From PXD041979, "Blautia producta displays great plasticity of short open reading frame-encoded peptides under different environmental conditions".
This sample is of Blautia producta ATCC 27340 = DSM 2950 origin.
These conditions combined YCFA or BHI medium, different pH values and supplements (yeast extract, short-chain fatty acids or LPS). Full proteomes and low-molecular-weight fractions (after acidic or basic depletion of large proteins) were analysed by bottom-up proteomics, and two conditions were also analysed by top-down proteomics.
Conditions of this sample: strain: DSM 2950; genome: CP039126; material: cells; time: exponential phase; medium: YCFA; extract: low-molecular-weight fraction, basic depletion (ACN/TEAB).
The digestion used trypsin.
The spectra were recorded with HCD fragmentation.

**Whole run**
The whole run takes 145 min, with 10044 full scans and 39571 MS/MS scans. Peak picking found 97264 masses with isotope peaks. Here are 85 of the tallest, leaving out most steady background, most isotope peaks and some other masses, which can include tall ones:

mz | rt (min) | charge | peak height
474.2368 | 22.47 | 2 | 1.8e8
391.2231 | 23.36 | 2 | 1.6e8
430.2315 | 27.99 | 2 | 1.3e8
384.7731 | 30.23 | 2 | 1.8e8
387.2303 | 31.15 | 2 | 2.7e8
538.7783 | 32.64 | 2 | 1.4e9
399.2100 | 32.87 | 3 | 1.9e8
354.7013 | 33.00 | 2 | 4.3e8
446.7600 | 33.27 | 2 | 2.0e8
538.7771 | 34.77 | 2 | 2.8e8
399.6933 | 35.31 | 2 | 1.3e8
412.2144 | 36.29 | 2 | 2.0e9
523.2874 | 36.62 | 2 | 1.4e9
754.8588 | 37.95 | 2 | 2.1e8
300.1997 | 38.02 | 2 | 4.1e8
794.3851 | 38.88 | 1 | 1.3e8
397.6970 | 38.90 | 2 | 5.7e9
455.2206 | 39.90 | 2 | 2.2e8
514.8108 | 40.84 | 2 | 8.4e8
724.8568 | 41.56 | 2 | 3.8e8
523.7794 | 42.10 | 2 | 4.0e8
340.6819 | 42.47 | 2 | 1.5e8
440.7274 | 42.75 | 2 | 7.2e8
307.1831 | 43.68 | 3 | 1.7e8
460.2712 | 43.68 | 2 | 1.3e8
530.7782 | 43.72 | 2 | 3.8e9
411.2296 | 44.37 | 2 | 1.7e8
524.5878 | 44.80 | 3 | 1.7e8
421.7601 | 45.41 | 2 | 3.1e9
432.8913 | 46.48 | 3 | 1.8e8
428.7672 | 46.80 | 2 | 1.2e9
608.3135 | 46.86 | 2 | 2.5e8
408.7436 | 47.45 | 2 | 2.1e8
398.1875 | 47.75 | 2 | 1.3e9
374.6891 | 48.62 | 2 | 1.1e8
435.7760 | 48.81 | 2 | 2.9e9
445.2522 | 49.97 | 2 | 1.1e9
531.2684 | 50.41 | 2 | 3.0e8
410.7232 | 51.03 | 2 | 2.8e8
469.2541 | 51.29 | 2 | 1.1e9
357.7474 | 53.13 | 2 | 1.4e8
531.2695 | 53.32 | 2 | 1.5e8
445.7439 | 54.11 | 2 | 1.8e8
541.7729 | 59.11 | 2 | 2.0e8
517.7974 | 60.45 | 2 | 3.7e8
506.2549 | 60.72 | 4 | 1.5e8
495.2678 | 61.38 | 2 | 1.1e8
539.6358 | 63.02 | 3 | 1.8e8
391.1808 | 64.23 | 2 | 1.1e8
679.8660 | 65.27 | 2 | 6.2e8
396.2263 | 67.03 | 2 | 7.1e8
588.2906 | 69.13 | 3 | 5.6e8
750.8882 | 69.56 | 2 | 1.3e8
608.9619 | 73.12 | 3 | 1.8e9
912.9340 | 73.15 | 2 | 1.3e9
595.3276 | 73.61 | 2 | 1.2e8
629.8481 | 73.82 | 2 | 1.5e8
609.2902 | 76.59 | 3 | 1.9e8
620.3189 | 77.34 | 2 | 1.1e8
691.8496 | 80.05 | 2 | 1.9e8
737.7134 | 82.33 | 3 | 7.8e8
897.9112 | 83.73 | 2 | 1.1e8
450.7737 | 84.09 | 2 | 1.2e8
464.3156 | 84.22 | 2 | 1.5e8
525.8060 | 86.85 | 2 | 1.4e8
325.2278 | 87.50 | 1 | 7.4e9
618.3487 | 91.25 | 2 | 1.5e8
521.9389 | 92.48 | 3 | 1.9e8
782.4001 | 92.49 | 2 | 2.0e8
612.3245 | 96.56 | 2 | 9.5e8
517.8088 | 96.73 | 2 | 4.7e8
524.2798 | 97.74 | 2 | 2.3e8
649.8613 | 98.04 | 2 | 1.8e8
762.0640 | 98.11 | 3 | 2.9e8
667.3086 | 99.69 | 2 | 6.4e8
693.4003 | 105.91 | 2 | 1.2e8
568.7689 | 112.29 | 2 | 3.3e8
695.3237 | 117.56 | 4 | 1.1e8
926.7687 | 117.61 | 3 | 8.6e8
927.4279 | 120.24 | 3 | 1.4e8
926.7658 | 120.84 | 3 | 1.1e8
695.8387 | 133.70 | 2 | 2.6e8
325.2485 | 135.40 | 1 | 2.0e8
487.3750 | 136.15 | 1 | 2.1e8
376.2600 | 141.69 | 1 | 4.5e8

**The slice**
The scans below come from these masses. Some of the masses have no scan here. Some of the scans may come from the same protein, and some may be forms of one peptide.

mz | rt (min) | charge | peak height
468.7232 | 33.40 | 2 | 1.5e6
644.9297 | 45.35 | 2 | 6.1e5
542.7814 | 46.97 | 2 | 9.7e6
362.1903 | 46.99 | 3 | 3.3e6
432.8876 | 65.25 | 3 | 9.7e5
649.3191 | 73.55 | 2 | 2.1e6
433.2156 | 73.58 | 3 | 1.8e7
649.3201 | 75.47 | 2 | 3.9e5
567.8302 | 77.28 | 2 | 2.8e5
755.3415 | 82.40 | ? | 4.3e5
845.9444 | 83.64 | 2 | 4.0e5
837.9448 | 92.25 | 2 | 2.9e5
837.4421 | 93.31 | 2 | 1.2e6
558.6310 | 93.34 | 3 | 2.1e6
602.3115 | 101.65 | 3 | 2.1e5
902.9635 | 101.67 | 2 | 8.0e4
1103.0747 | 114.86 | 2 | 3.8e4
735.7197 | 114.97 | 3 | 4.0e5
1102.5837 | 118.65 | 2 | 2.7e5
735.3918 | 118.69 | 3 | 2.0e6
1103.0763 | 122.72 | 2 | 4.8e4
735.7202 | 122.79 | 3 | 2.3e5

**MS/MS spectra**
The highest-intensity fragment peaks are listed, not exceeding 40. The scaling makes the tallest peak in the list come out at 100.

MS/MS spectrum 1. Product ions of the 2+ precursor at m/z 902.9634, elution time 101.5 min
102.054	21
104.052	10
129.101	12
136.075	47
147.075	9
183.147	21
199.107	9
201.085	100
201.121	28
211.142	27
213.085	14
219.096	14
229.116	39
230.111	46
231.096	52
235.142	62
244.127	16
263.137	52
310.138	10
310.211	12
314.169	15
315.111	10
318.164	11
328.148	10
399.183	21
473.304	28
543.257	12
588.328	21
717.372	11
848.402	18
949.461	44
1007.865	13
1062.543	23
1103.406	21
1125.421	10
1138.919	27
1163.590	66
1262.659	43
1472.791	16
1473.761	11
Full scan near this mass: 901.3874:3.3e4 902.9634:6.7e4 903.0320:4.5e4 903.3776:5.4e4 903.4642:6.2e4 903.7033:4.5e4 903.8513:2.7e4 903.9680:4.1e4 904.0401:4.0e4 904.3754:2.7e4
Fragment matches:
473.304 y5
588.328 y6
717.372 y7
949.461 y9
1062.543 y10
1163.590 y11
1262.659 y12
1472.791 y14
543.257 b5
129.101 y1-H2O
315.111 b3-H2O
310.211 PIV internal
102.054 immonium E
104.052 immonium M
Rank 1: MSNPIVTITMEDGGVIK
Confidence in the match: confident, 99%

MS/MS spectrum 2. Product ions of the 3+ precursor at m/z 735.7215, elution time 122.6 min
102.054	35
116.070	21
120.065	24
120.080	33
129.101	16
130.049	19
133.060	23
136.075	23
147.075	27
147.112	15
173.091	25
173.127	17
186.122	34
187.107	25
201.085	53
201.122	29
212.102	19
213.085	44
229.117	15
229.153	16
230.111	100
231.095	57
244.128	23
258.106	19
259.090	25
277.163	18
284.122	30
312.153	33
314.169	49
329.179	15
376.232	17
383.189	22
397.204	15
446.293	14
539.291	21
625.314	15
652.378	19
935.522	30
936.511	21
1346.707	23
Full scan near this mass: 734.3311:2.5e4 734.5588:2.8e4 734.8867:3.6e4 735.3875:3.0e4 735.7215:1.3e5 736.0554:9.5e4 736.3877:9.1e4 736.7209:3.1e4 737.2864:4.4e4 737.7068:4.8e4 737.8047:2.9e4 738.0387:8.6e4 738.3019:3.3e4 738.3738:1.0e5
Fragment matches:
147.112 y1
446.293 y4
935.522 y8
1346.707 y12
201.085 b2
314.169 b3
129.101 y1-H2O
229.153 y2-NH3
173.091 a2
312.153 PDV internal
383.189 PDVA internal
102.054 immonium E
120.080 immonium F
136.075 immonium Y
Rank 1: AELYPDVAPNTVNN(deam)FISLVK
Confidence in the match: tentative, 40%
Alternatives: AELYPDVAPNTVN(deam)NFISLVK - doubtful, 35%
Same sequence; the site is what is uncertain.

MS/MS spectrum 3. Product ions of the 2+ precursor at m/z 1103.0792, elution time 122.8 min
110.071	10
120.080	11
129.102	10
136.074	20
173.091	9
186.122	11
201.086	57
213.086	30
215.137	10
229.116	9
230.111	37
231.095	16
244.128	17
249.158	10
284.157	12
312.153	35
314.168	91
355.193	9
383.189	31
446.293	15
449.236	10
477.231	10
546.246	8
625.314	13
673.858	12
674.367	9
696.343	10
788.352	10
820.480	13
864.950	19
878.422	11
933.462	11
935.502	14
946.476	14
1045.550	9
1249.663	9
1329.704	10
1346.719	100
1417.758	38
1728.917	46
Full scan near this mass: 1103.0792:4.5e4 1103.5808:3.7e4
Fragment matches:
446.293 y4
820.480 y7
935.502 y8
1249.663 y11
1346.719 y12
673.858 y12 2+
1417.758 y13
1728.917 y16
864.950 y16 2+
946.476 y17 2+
201.086 b2
314.168 b3
477.231 b4
129.102 y1-H2O
1329.704 y12-NH3
173.091 a2
449.236 a4
213.086 PD internal
312.153 PDV internal
383.189 PDVA internal
120.080 immonium F
136.074 immonium Y
Rank 1: AELYPDVAPNTVN(deam)NFISLVK
Confidence in the match: fairly confident, 85%

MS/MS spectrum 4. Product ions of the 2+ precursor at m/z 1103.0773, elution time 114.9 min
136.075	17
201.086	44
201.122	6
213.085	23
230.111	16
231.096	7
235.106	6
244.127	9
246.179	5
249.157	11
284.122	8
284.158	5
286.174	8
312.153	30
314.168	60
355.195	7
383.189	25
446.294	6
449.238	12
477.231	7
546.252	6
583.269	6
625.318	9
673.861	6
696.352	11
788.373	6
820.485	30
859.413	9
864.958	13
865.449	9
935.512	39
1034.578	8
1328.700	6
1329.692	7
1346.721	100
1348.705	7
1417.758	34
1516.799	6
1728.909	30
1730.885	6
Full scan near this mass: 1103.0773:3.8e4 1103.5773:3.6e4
The same precursor as scan 3, but 8 min earlier. Shared peaks include scan 3's y4, y7, y8, y12, y12 2+, y13, y16 and y16 2+.
Fragment matches:
246.179 y2
446.294 y4
820.485 y7
935.512 y8
1034.578 y9
1346.721 y12
673.861 y12 2+
1417.758 y13
1728.909 y16
864.958 y16 2+
201.086 b2
314.168 b3
477.231 b4
788.373 b7
859.413 b8
1328.700 y12-H2O
1329.692 y12-NH3
286.174 a3
449.238 a4
201.122 TV internal
213.085 PD internal
312.153 PDV internal
383.189 PDVA internal
136.075 immonium Y
Rank 1: AELYPDVAPNTVN(deam)NFISLVK
Confidence in the match: confident, 98%

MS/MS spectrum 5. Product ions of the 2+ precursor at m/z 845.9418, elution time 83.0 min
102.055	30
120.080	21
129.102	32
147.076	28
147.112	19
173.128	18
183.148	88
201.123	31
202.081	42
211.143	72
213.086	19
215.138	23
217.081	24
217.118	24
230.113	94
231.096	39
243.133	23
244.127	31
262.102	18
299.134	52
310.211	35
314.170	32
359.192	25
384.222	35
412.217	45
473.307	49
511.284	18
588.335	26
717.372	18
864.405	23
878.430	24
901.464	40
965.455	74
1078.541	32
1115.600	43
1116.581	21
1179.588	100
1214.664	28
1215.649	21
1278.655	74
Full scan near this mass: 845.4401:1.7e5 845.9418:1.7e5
Fragment matches:
147.112 y1
473.307 y5
588.335 y6
717.372 y7
864.405 y8
965.455 y9
1078.541 y10
1179.588 y11
1278.655 y12
202.081 b2
299.134 b3
412.217 b4
511.284 b5
129.102 y1-H2O
901.464 y9-CH4SO
1214.664 y12-CH4SO
384.222 a4
310.211 PIV internal
102.055 immonium E
Rank 1: SNPIVTITM(ox)EDGGVIK via the M+1 peak
Confidence in the match: confident, 99%

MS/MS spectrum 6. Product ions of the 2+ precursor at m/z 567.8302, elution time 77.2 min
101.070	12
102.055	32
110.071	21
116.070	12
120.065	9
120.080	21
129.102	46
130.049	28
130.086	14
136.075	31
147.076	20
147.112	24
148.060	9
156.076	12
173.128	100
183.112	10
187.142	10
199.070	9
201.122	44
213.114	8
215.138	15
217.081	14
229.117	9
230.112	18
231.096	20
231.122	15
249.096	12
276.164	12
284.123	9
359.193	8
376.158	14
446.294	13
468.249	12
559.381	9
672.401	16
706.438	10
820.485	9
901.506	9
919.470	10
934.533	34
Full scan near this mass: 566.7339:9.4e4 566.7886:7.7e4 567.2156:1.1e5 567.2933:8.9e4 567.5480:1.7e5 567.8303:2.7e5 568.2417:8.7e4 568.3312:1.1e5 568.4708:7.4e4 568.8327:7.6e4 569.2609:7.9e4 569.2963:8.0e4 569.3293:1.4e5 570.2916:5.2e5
Fragment matches:
147.112 y1
446.294 y4
559.381 y5
706.438 y6
820.485 y7
934.533 y8
201.122 b2
129.102 y1-H2O
130.086 y1-NH3
183.112 b2-H2O
173.128 a2
376.158 NNF internal
120.080 immonium F
Rank 1: TVNNFISLVK
Confidence in the match: confident, 99%

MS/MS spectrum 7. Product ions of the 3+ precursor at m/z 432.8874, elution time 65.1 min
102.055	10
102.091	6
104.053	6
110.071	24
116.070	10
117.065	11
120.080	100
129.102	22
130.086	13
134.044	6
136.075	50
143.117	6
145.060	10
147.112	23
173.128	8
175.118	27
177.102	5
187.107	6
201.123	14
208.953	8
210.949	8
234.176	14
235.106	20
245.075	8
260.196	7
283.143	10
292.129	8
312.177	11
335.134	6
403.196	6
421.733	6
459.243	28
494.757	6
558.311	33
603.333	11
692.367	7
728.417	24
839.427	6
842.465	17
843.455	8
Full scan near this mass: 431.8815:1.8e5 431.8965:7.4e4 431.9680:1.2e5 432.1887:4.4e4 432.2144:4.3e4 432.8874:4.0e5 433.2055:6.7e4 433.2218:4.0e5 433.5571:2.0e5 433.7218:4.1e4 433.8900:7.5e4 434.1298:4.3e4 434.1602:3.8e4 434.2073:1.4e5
Fragment matches:
175.118 y1
312.177 y2
459.243 y3
558.311 y4
728.417 y6
842.465 y7
421.733 y7 2+
145.060 b2
292.129 b3
494.757 y8-NH3 2+
117.065 a2
335.134 YNG internal
110.071 immonium H
120.080 immonium F
136.075 immonium Y
Rank 1: SGFYNGLVFHR
Confidence in the match: confident, 99%

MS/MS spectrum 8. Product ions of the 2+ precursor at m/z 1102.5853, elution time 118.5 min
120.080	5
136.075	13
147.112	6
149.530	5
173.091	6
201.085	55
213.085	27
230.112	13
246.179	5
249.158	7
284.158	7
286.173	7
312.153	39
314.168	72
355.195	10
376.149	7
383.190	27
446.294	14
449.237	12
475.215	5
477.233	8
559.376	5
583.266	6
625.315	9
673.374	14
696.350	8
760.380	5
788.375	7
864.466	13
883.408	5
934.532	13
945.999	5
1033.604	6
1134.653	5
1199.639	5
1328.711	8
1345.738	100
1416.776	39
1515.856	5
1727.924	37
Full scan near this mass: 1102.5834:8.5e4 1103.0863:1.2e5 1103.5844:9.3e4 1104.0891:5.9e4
Compared with scan 4, the neutral mass is about 0.98 Da lighter. Shared peaks include that scan's b2, b3, b4, b7, y2 and y4. Moved by the same mass, divided by the ion's charge: scan 4's y8 to 934.532, y9 to 1033.604, y12 to 1345.738, y12 2+ to 673.374, y13 to 1416.776.
Fragment matches:
147.112 y1
246.179 y2
446.294 y4
559.376 y5
934.532 y8
1033.604 y9
1134.653 y10
1345.738 y12
673.374 y12 2+
1416.776 y13
1515.856 y14
1727.924 y16
864.466 y16 2+
945.999 y17 2+
201.085 b2
314.168 b3
477.233 b4
788.375 b7
1328.711 y12-NH3
173.091 a2
286.173 a3
449.237 a4
760.380 a7
213.085 PD internal
312.153 PDV internal
376.149 YPD internal
383.190 PDVA internal
475.215 YPDV internal
120.080 immonium F
136.075 immonium Y
Rank 1: AELYPDVAPNTVNNFISLVK
Confidence in the match: confident, 99%

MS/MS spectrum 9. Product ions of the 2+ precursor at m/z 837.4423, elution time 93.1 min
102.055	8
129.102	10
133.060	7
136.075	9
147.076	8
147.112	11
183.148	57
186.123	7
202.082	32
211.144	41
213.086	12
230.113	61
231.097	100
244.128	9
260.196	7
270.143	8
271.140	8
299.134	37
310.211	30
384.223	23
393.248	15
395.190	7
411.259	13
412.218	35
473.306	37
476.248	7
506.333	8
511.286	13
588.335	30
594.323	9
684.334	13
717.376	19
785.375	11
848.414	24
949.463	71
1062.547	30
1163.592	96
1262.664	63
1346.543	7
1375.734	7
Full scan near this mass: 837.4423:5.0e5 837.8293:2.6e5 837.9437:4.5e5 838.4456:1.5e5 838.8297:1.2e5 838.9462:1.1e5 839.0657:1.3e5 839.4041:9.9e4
Against scan 1, this peptide measures about 131.04 Da lighter. The peaks in common include that scan's y5, y6, y7, y9, y10, y11 and y12. Moved by the same mass: that scan's b5 to 412.218 (b4 here).
Fragment matches:
147.112 y1
260.196 y2
473.306 y5
588.335 y6
717.376 y7
848.414 y8
949.463 y9
1062.547 y10
1163.592 y11
1262.664 y12
1375.734 y13
202.082 b2
299.134 b3
412.218 b4
511.286 b5
129.102 y1-H2O
395.190 b4-NH3
594.323 b6-H2O
271.140 a3
384.223 a4
183.148 PI-CO internal
211.144 PI internal
310.211 PIV internal
411.259 PIVT internal
102.055 immonium E
Rank 1: SNPIVTITMEDGGVIK
Confidence in the match: confident, 99%

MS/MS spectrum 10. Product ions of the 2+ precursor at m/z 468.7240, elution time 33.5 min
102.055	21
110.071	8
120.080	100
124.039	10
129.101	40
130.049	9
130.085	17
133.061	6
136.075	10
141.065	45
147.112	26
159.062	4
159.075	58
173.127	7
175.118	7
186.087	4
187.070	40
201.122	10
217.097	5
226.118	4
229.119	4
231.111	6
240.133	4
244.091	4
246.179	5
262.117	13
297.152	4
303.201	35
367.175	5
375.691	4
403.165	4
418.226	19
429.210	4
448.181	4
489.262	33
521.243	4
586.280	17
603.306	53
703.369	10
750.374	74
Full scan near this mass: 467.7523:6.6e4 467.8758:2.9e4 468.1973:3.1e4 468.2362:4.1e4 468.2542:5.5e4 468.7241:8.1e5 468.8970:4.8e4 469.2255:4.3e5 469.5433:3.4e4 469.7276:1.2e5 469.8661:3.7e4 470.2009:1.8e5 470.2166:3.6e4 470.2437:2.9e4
Fragment matches:
147.112 y1
246.179 y2
303.201 y3
418.226 y4
489.262 y5
603.306 y6
750.374 y7
375.691 y7 2+
187.070 b2
448.181 b4
129.101 y1-H2O
130.085 y1-NH3
586.280 y6-NH3
367.175 y7-NH3 2+
159.075 a2
186.087 NA internal
244.091 AN(deam)G internal
262.117 FN internal
102.055 immonium E
120.080 immonium F
Rank 1: GEFNAN(deam)GVK
Confidence in the match: confident, 99%

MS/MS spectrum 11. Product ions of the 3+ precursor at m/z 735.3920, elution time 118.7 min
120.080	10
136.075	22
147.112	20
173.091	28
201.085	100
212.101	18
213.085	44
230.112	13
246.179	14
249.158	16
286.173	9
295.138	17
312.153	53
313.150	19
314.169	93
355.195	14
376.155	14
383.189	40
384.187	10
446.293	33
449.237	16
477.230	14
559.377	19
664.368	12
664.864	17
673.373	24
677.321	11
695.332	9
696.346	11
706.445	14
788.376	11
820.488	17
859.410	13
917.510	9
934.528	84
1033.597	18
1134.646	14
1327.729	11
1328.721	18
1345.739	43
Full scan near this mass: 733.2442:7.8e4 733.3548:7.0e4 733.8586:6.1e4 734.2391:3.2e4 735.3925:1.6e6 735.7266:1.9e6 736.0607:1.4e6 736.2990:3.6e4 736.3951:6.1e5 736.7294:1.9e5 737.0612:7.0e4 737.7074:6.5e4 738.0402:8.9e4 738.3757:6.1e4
The same neutral mass as scan 8, at another charge and at about the same time. The peaks in common include scan 8's y2, y4, y5, y8, y9, y10, y12 and y12 2+.
Fragment matches:
147.112 y1
246.179 y2
446.293 y4
559.377 y5
706.445 y6
820.488 y7
934.528 y8
1033.597 y9
1134.646 y10
1345.739 y12
673.373 y12 2+
201.085 b2
314.169 b3
477.230 b4
788.376 b7
859.410 b8
917.510 y8-NH3
1327.729 y12-H2O
1328.721 y12-NH3
664.368 y12-H2O 2+
664.864 y12-NH3 2+
173.091 a2
286.173 a3
449.237 a4
212.101 PN internal
213.085 PD internal
295.138 PNT-H2O internal
312.153 PDV internal
313.150 PNT internal
383.189 PDVA internal
384.187 APNT internal
120.080 immonium F
136.075 immonium Y
Rank 1: AELYPDVAPNTVNNFISLVK
Confidence in the match: confident, 99%

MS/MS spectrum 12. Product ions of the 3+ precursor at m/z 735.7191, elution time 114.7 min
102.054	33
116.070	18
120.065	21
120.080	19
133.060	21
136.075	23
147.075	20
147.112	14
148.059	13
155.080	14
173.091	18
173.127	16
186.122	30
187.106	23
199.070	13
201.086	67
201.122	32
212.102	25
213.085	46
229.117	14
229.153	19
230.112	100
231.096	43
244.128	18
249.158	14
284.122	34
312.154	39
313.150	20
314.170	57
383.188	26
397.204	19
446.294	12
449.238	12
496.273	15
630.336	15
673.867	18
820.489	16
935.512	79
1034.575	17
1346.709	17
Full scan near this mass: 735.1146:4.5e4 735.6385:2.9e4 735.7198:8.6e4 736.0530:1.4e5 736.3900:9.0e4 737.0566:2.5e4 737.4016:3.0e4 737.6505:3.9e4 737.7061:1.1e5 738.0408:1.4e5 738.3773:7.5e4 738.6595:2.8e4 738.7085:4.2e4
Same neutral mass as scan 4, in a different charge state and at about the same time. Recurring here: scan 4's b2, b3, y4, y7, y8, y9 and y12 2+.
Fragment matches:
147.112 y1
446.294 y4
820.489 y7
935.512 y8
1034.575 y9
673.867 y12 2+
201.086 b2
314.170 b3
229.153 y2-NH3
173.091 a2
312.154 PDV internal
313.150 PNT internal
383.188 PDVA internal
102.054 immonium E
120.080 immonium F
136.075 immonium Y
Rank 1: AELYPDVAPNTVN(deam)NFISLVK
Confidence in the match: fairly confident, 85%

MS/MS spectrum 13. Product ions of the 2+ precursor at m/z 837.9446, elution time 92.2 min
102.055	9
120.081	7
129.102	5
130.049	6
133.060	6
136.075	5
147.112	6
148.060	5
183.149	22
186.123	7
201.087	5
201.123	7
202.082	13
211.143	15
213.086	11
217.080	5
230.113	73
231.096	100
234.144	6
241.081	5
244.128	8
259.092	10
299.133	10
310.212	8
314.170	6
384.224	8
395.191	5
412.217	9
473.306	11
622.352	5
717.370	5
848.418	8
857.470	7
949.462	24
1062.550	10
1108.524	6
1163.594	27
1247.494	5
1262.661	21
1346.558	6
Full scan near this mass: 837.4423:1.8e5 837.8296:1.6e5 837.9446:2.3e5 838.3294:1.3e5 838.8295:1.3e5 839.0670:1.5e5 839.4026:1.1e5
Fragment matches:
147.112 y1
473.306 y5
717.370 y7
848.418 y8
949.462 y9
1062.550 y10
1163.594 y11
1262.661 y12
202.082 b2
299.133 b3
412.217 b4
129.102 y1-H2O
395.191 b4-NH3
384.224 a4
310.212 PIV internal
102.055 immonium E
Rank 1: SNPIVTITMEDGGVIK via the M+1 peak
Confidence in the match: confident, 99%

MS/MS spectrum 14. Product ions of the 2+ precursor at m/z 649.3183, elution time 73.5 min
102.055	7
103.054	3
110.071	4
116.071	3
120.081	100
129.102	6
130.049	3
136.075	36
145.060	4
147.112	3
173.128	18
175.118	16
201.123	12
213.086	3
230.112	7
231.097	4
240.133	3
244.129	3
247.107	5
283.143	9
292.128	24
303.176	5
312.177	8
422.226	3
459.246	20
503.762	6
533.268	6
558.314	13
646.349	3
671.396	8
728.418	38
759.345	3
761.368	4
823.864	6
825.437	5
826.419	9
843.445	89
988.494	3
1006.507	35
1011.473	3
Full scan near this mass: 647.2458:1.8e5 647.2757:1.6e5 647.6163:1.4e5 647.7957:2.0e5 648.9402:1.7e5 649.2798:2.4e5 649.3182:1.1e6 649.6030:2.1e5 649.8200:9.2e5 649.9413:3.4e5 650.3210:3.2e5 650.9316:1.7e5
Relative to scan 7, this peptide measures about 0.98 Da heavier. Recurring here: that scan's b2, b3, y1, y2, y3, y4 and y6. Shifted by that mass, divided by the ion's charge: that scan's y7 to 843.445, y7 2+ to 422.226.
Fragment matches:
175.118 y1
312.177 y2
459.246 y3
558.314 y4
671.396 y5
728.418 y6
843.445 y7
422.226 y7 2+
1006.507 y8
503.762 y8 2+
145.060 b2
292.128 b3
826.419 y7-NH3
110.071 immonium H
120.081 immonium F
136.075 immonium Y
Rank 1: SGFYN(deam)GLVFHR
Confidence in the match: confident, 99%

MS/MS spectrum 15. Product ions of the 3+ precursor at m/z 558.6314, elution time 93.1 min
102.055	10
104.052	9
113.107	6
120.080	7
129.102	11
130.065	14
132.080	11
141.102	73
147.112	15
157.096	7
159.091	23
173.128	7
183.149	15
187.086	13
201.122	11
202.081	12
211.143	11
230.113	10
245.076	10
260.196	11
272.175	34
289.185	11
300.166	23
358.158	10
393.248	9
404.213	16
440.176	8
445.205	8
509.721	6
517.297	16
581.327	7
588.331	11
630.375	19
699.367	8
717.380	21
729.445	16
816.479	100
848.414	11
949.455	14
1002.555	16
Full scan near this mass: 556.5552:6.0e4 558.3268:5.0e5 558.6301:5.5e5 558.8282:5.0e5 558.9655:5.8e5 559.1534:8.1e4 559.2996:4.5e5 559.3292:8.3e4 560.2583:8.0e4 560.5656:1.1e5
The same neutral mass as scan 9, in a different charge state and at about the same time. The peaks in common include that scan's b2, y1, y2, y6, y7, y8 and y9.
Fragment matches:
147.112 y1
260.196 y2
588.331 y6
717.380 y7
848.414 y8
949.455 y9
202.081 b2
129.102 y1-H2O
699.367 y7-H2O
102.055 immonium E
104.052 immonium M
Rank 1: SNPIVTITMEDGGVIK
Confidence in the match: fairly confident, 90%
Further peaks fit a co-eluting peptide: IWSVLLDAAK/2 at m/z 558.33, with y3 289.185, y4 404.213, y5 517.297, y6 630.375, y7 729.445, y8 816.479, y9 1002.555

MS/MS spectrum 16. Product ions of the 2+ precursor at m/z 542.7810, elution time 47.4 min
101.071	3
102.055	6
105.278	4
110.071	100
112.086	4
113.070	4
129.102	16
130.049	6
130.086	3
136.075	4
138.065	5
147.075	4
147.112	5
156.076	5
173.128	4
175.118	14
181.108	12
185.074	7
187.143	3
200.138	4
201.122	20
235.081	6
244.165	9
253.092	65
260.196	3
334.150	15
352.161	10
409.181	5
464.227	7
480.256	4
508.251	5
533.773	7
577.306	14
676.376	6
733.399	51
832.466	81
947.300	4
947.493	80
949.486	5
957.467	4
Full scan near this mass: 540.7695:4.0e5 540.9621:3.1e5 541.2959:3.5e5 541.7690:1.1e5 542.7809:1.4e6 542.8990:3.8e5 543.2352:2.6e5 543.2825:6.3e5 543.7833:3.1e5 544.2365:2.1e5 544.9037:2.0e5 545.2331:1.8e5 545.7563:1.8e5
Fragment matches:
175.118 y1
464.227 y4
577.306 y5
676.376 y6
733.399 y7
832.466 y8
947.493 y9
253.092 b2
352.161 b3
409.181 b4
508.251 b5
235.081 b2-H2O
334.150 b3-H2O
480.256 a5
533.773 prec-H2O 2+
173.128 LS-CO internal
201.122 LS internal
110.071 immonium H
112.086 immonium R-NH3
Rank 1: HDVGVLSMAR
Confidence in the match: confident, 99%

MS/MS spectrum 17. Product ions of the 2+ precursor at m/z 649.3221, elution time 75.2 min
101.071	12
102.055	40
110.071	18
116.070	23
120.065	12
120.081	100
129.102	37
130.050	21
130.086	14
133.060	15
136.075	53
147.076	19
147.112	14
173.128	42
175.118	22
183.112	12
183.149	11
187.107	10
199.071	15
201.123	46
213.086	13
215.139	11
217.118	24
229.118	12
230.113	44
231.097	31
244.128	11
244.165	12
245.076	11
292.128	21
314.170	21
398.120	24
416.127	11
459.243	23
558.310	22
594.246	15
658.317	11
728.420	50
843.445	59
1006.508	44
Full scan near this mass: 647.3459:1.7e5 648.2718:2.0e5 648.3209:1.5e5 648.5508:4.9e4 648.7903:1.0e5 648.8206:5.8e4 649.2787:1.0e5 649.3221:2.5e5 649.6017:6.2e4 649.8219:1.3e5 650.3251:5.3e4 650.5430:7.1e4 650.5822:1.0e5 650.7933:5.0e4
Same precursor as scan 14, but 2 min later. The peaks in common include that scan's b3, y1, y3, y4, y6, y7 and y8.
Fragment matches:
175.118 y1
459.243 y3
558.310 y4
728.420 y6
843.445 y7
1006.508 y8
292.128 b3
110.071 immonium H
120.081 immonium F
136.075 immonium Y
Rank 1: SGFYN(deam)GLVFHR
Confidence in the match: confident, 99%

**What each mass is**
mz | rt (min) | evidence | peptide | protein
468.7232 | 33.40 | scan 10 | GEFNAN(deam)GVK | a variant or close relative of ppiB
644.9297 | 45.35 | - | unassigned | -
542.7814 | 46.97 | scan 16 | HDVGVLSMAR | ppiB
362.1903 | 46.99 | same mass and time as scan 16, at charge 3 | HDVGVLSMAR | ppiB
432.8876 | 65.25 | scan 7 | SGFYNGLVFHR | ppiB
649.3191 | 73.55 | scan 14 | SGFYN(deam)GLVFHR | ppiB
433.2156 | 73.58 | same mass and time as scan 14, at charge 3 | SGFYN(deam)GLVFHR | ppiB
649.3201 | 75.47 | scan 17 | SGFYN(deam)GLVFHR | ppiB
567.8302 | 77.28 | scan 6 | TVNNFISLVK | ppiB
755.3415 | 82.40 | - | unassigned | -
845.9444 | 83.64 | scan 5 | SNPIVTITM(ox)EDGGVIK via the M+1 peak | ppiB
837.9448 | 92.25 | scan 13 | SNPIVTITMEDGGVIK via the M+1 peak | ppiB
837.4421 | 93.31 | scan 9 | SNPIVTITMEDGGVIK | ppiB
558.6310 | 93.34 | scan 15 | SNPIVTITMEDGGVIK | ppiB
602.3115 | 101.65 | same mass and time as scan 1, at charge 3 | MSNPIVTITMEDGGVIK | ppiB
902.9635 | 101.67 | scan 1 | MSNPIVTITMEDGGVIK | ppiB
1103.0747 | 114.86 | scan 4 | AELYPDVAPNTVN(deam)NFISLVK | ppiB
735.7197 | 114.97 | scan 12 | AELYPDVAPNTVN(deam)NFISLVK | ppiB
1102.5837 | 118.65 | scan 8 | AELYPDVAPNTVNNFISLVK | ppiB
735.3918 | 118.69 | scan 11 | AELYPDVAPNTVNNFISLVK | ppiB
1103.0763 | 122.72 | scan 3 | AELYPDVAPNTVN(deam)NFISLVK | ppiB
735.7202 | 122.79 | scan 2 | AELYPDVAPNTVNN(deam)FISLVK (only a guess) | ppiB, if the peptide is right

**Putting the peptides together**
- Scans 1, 3, 4, 5, 6, 7, 8, 9, 10, 11, 12, 13, 14, 15, 16 and 17: 7 peptides of Peptidyl-prolyl cis-trans isomerase (ppiB, A0A4P6M684) or of its close relatives. Scan 2 may belong here too.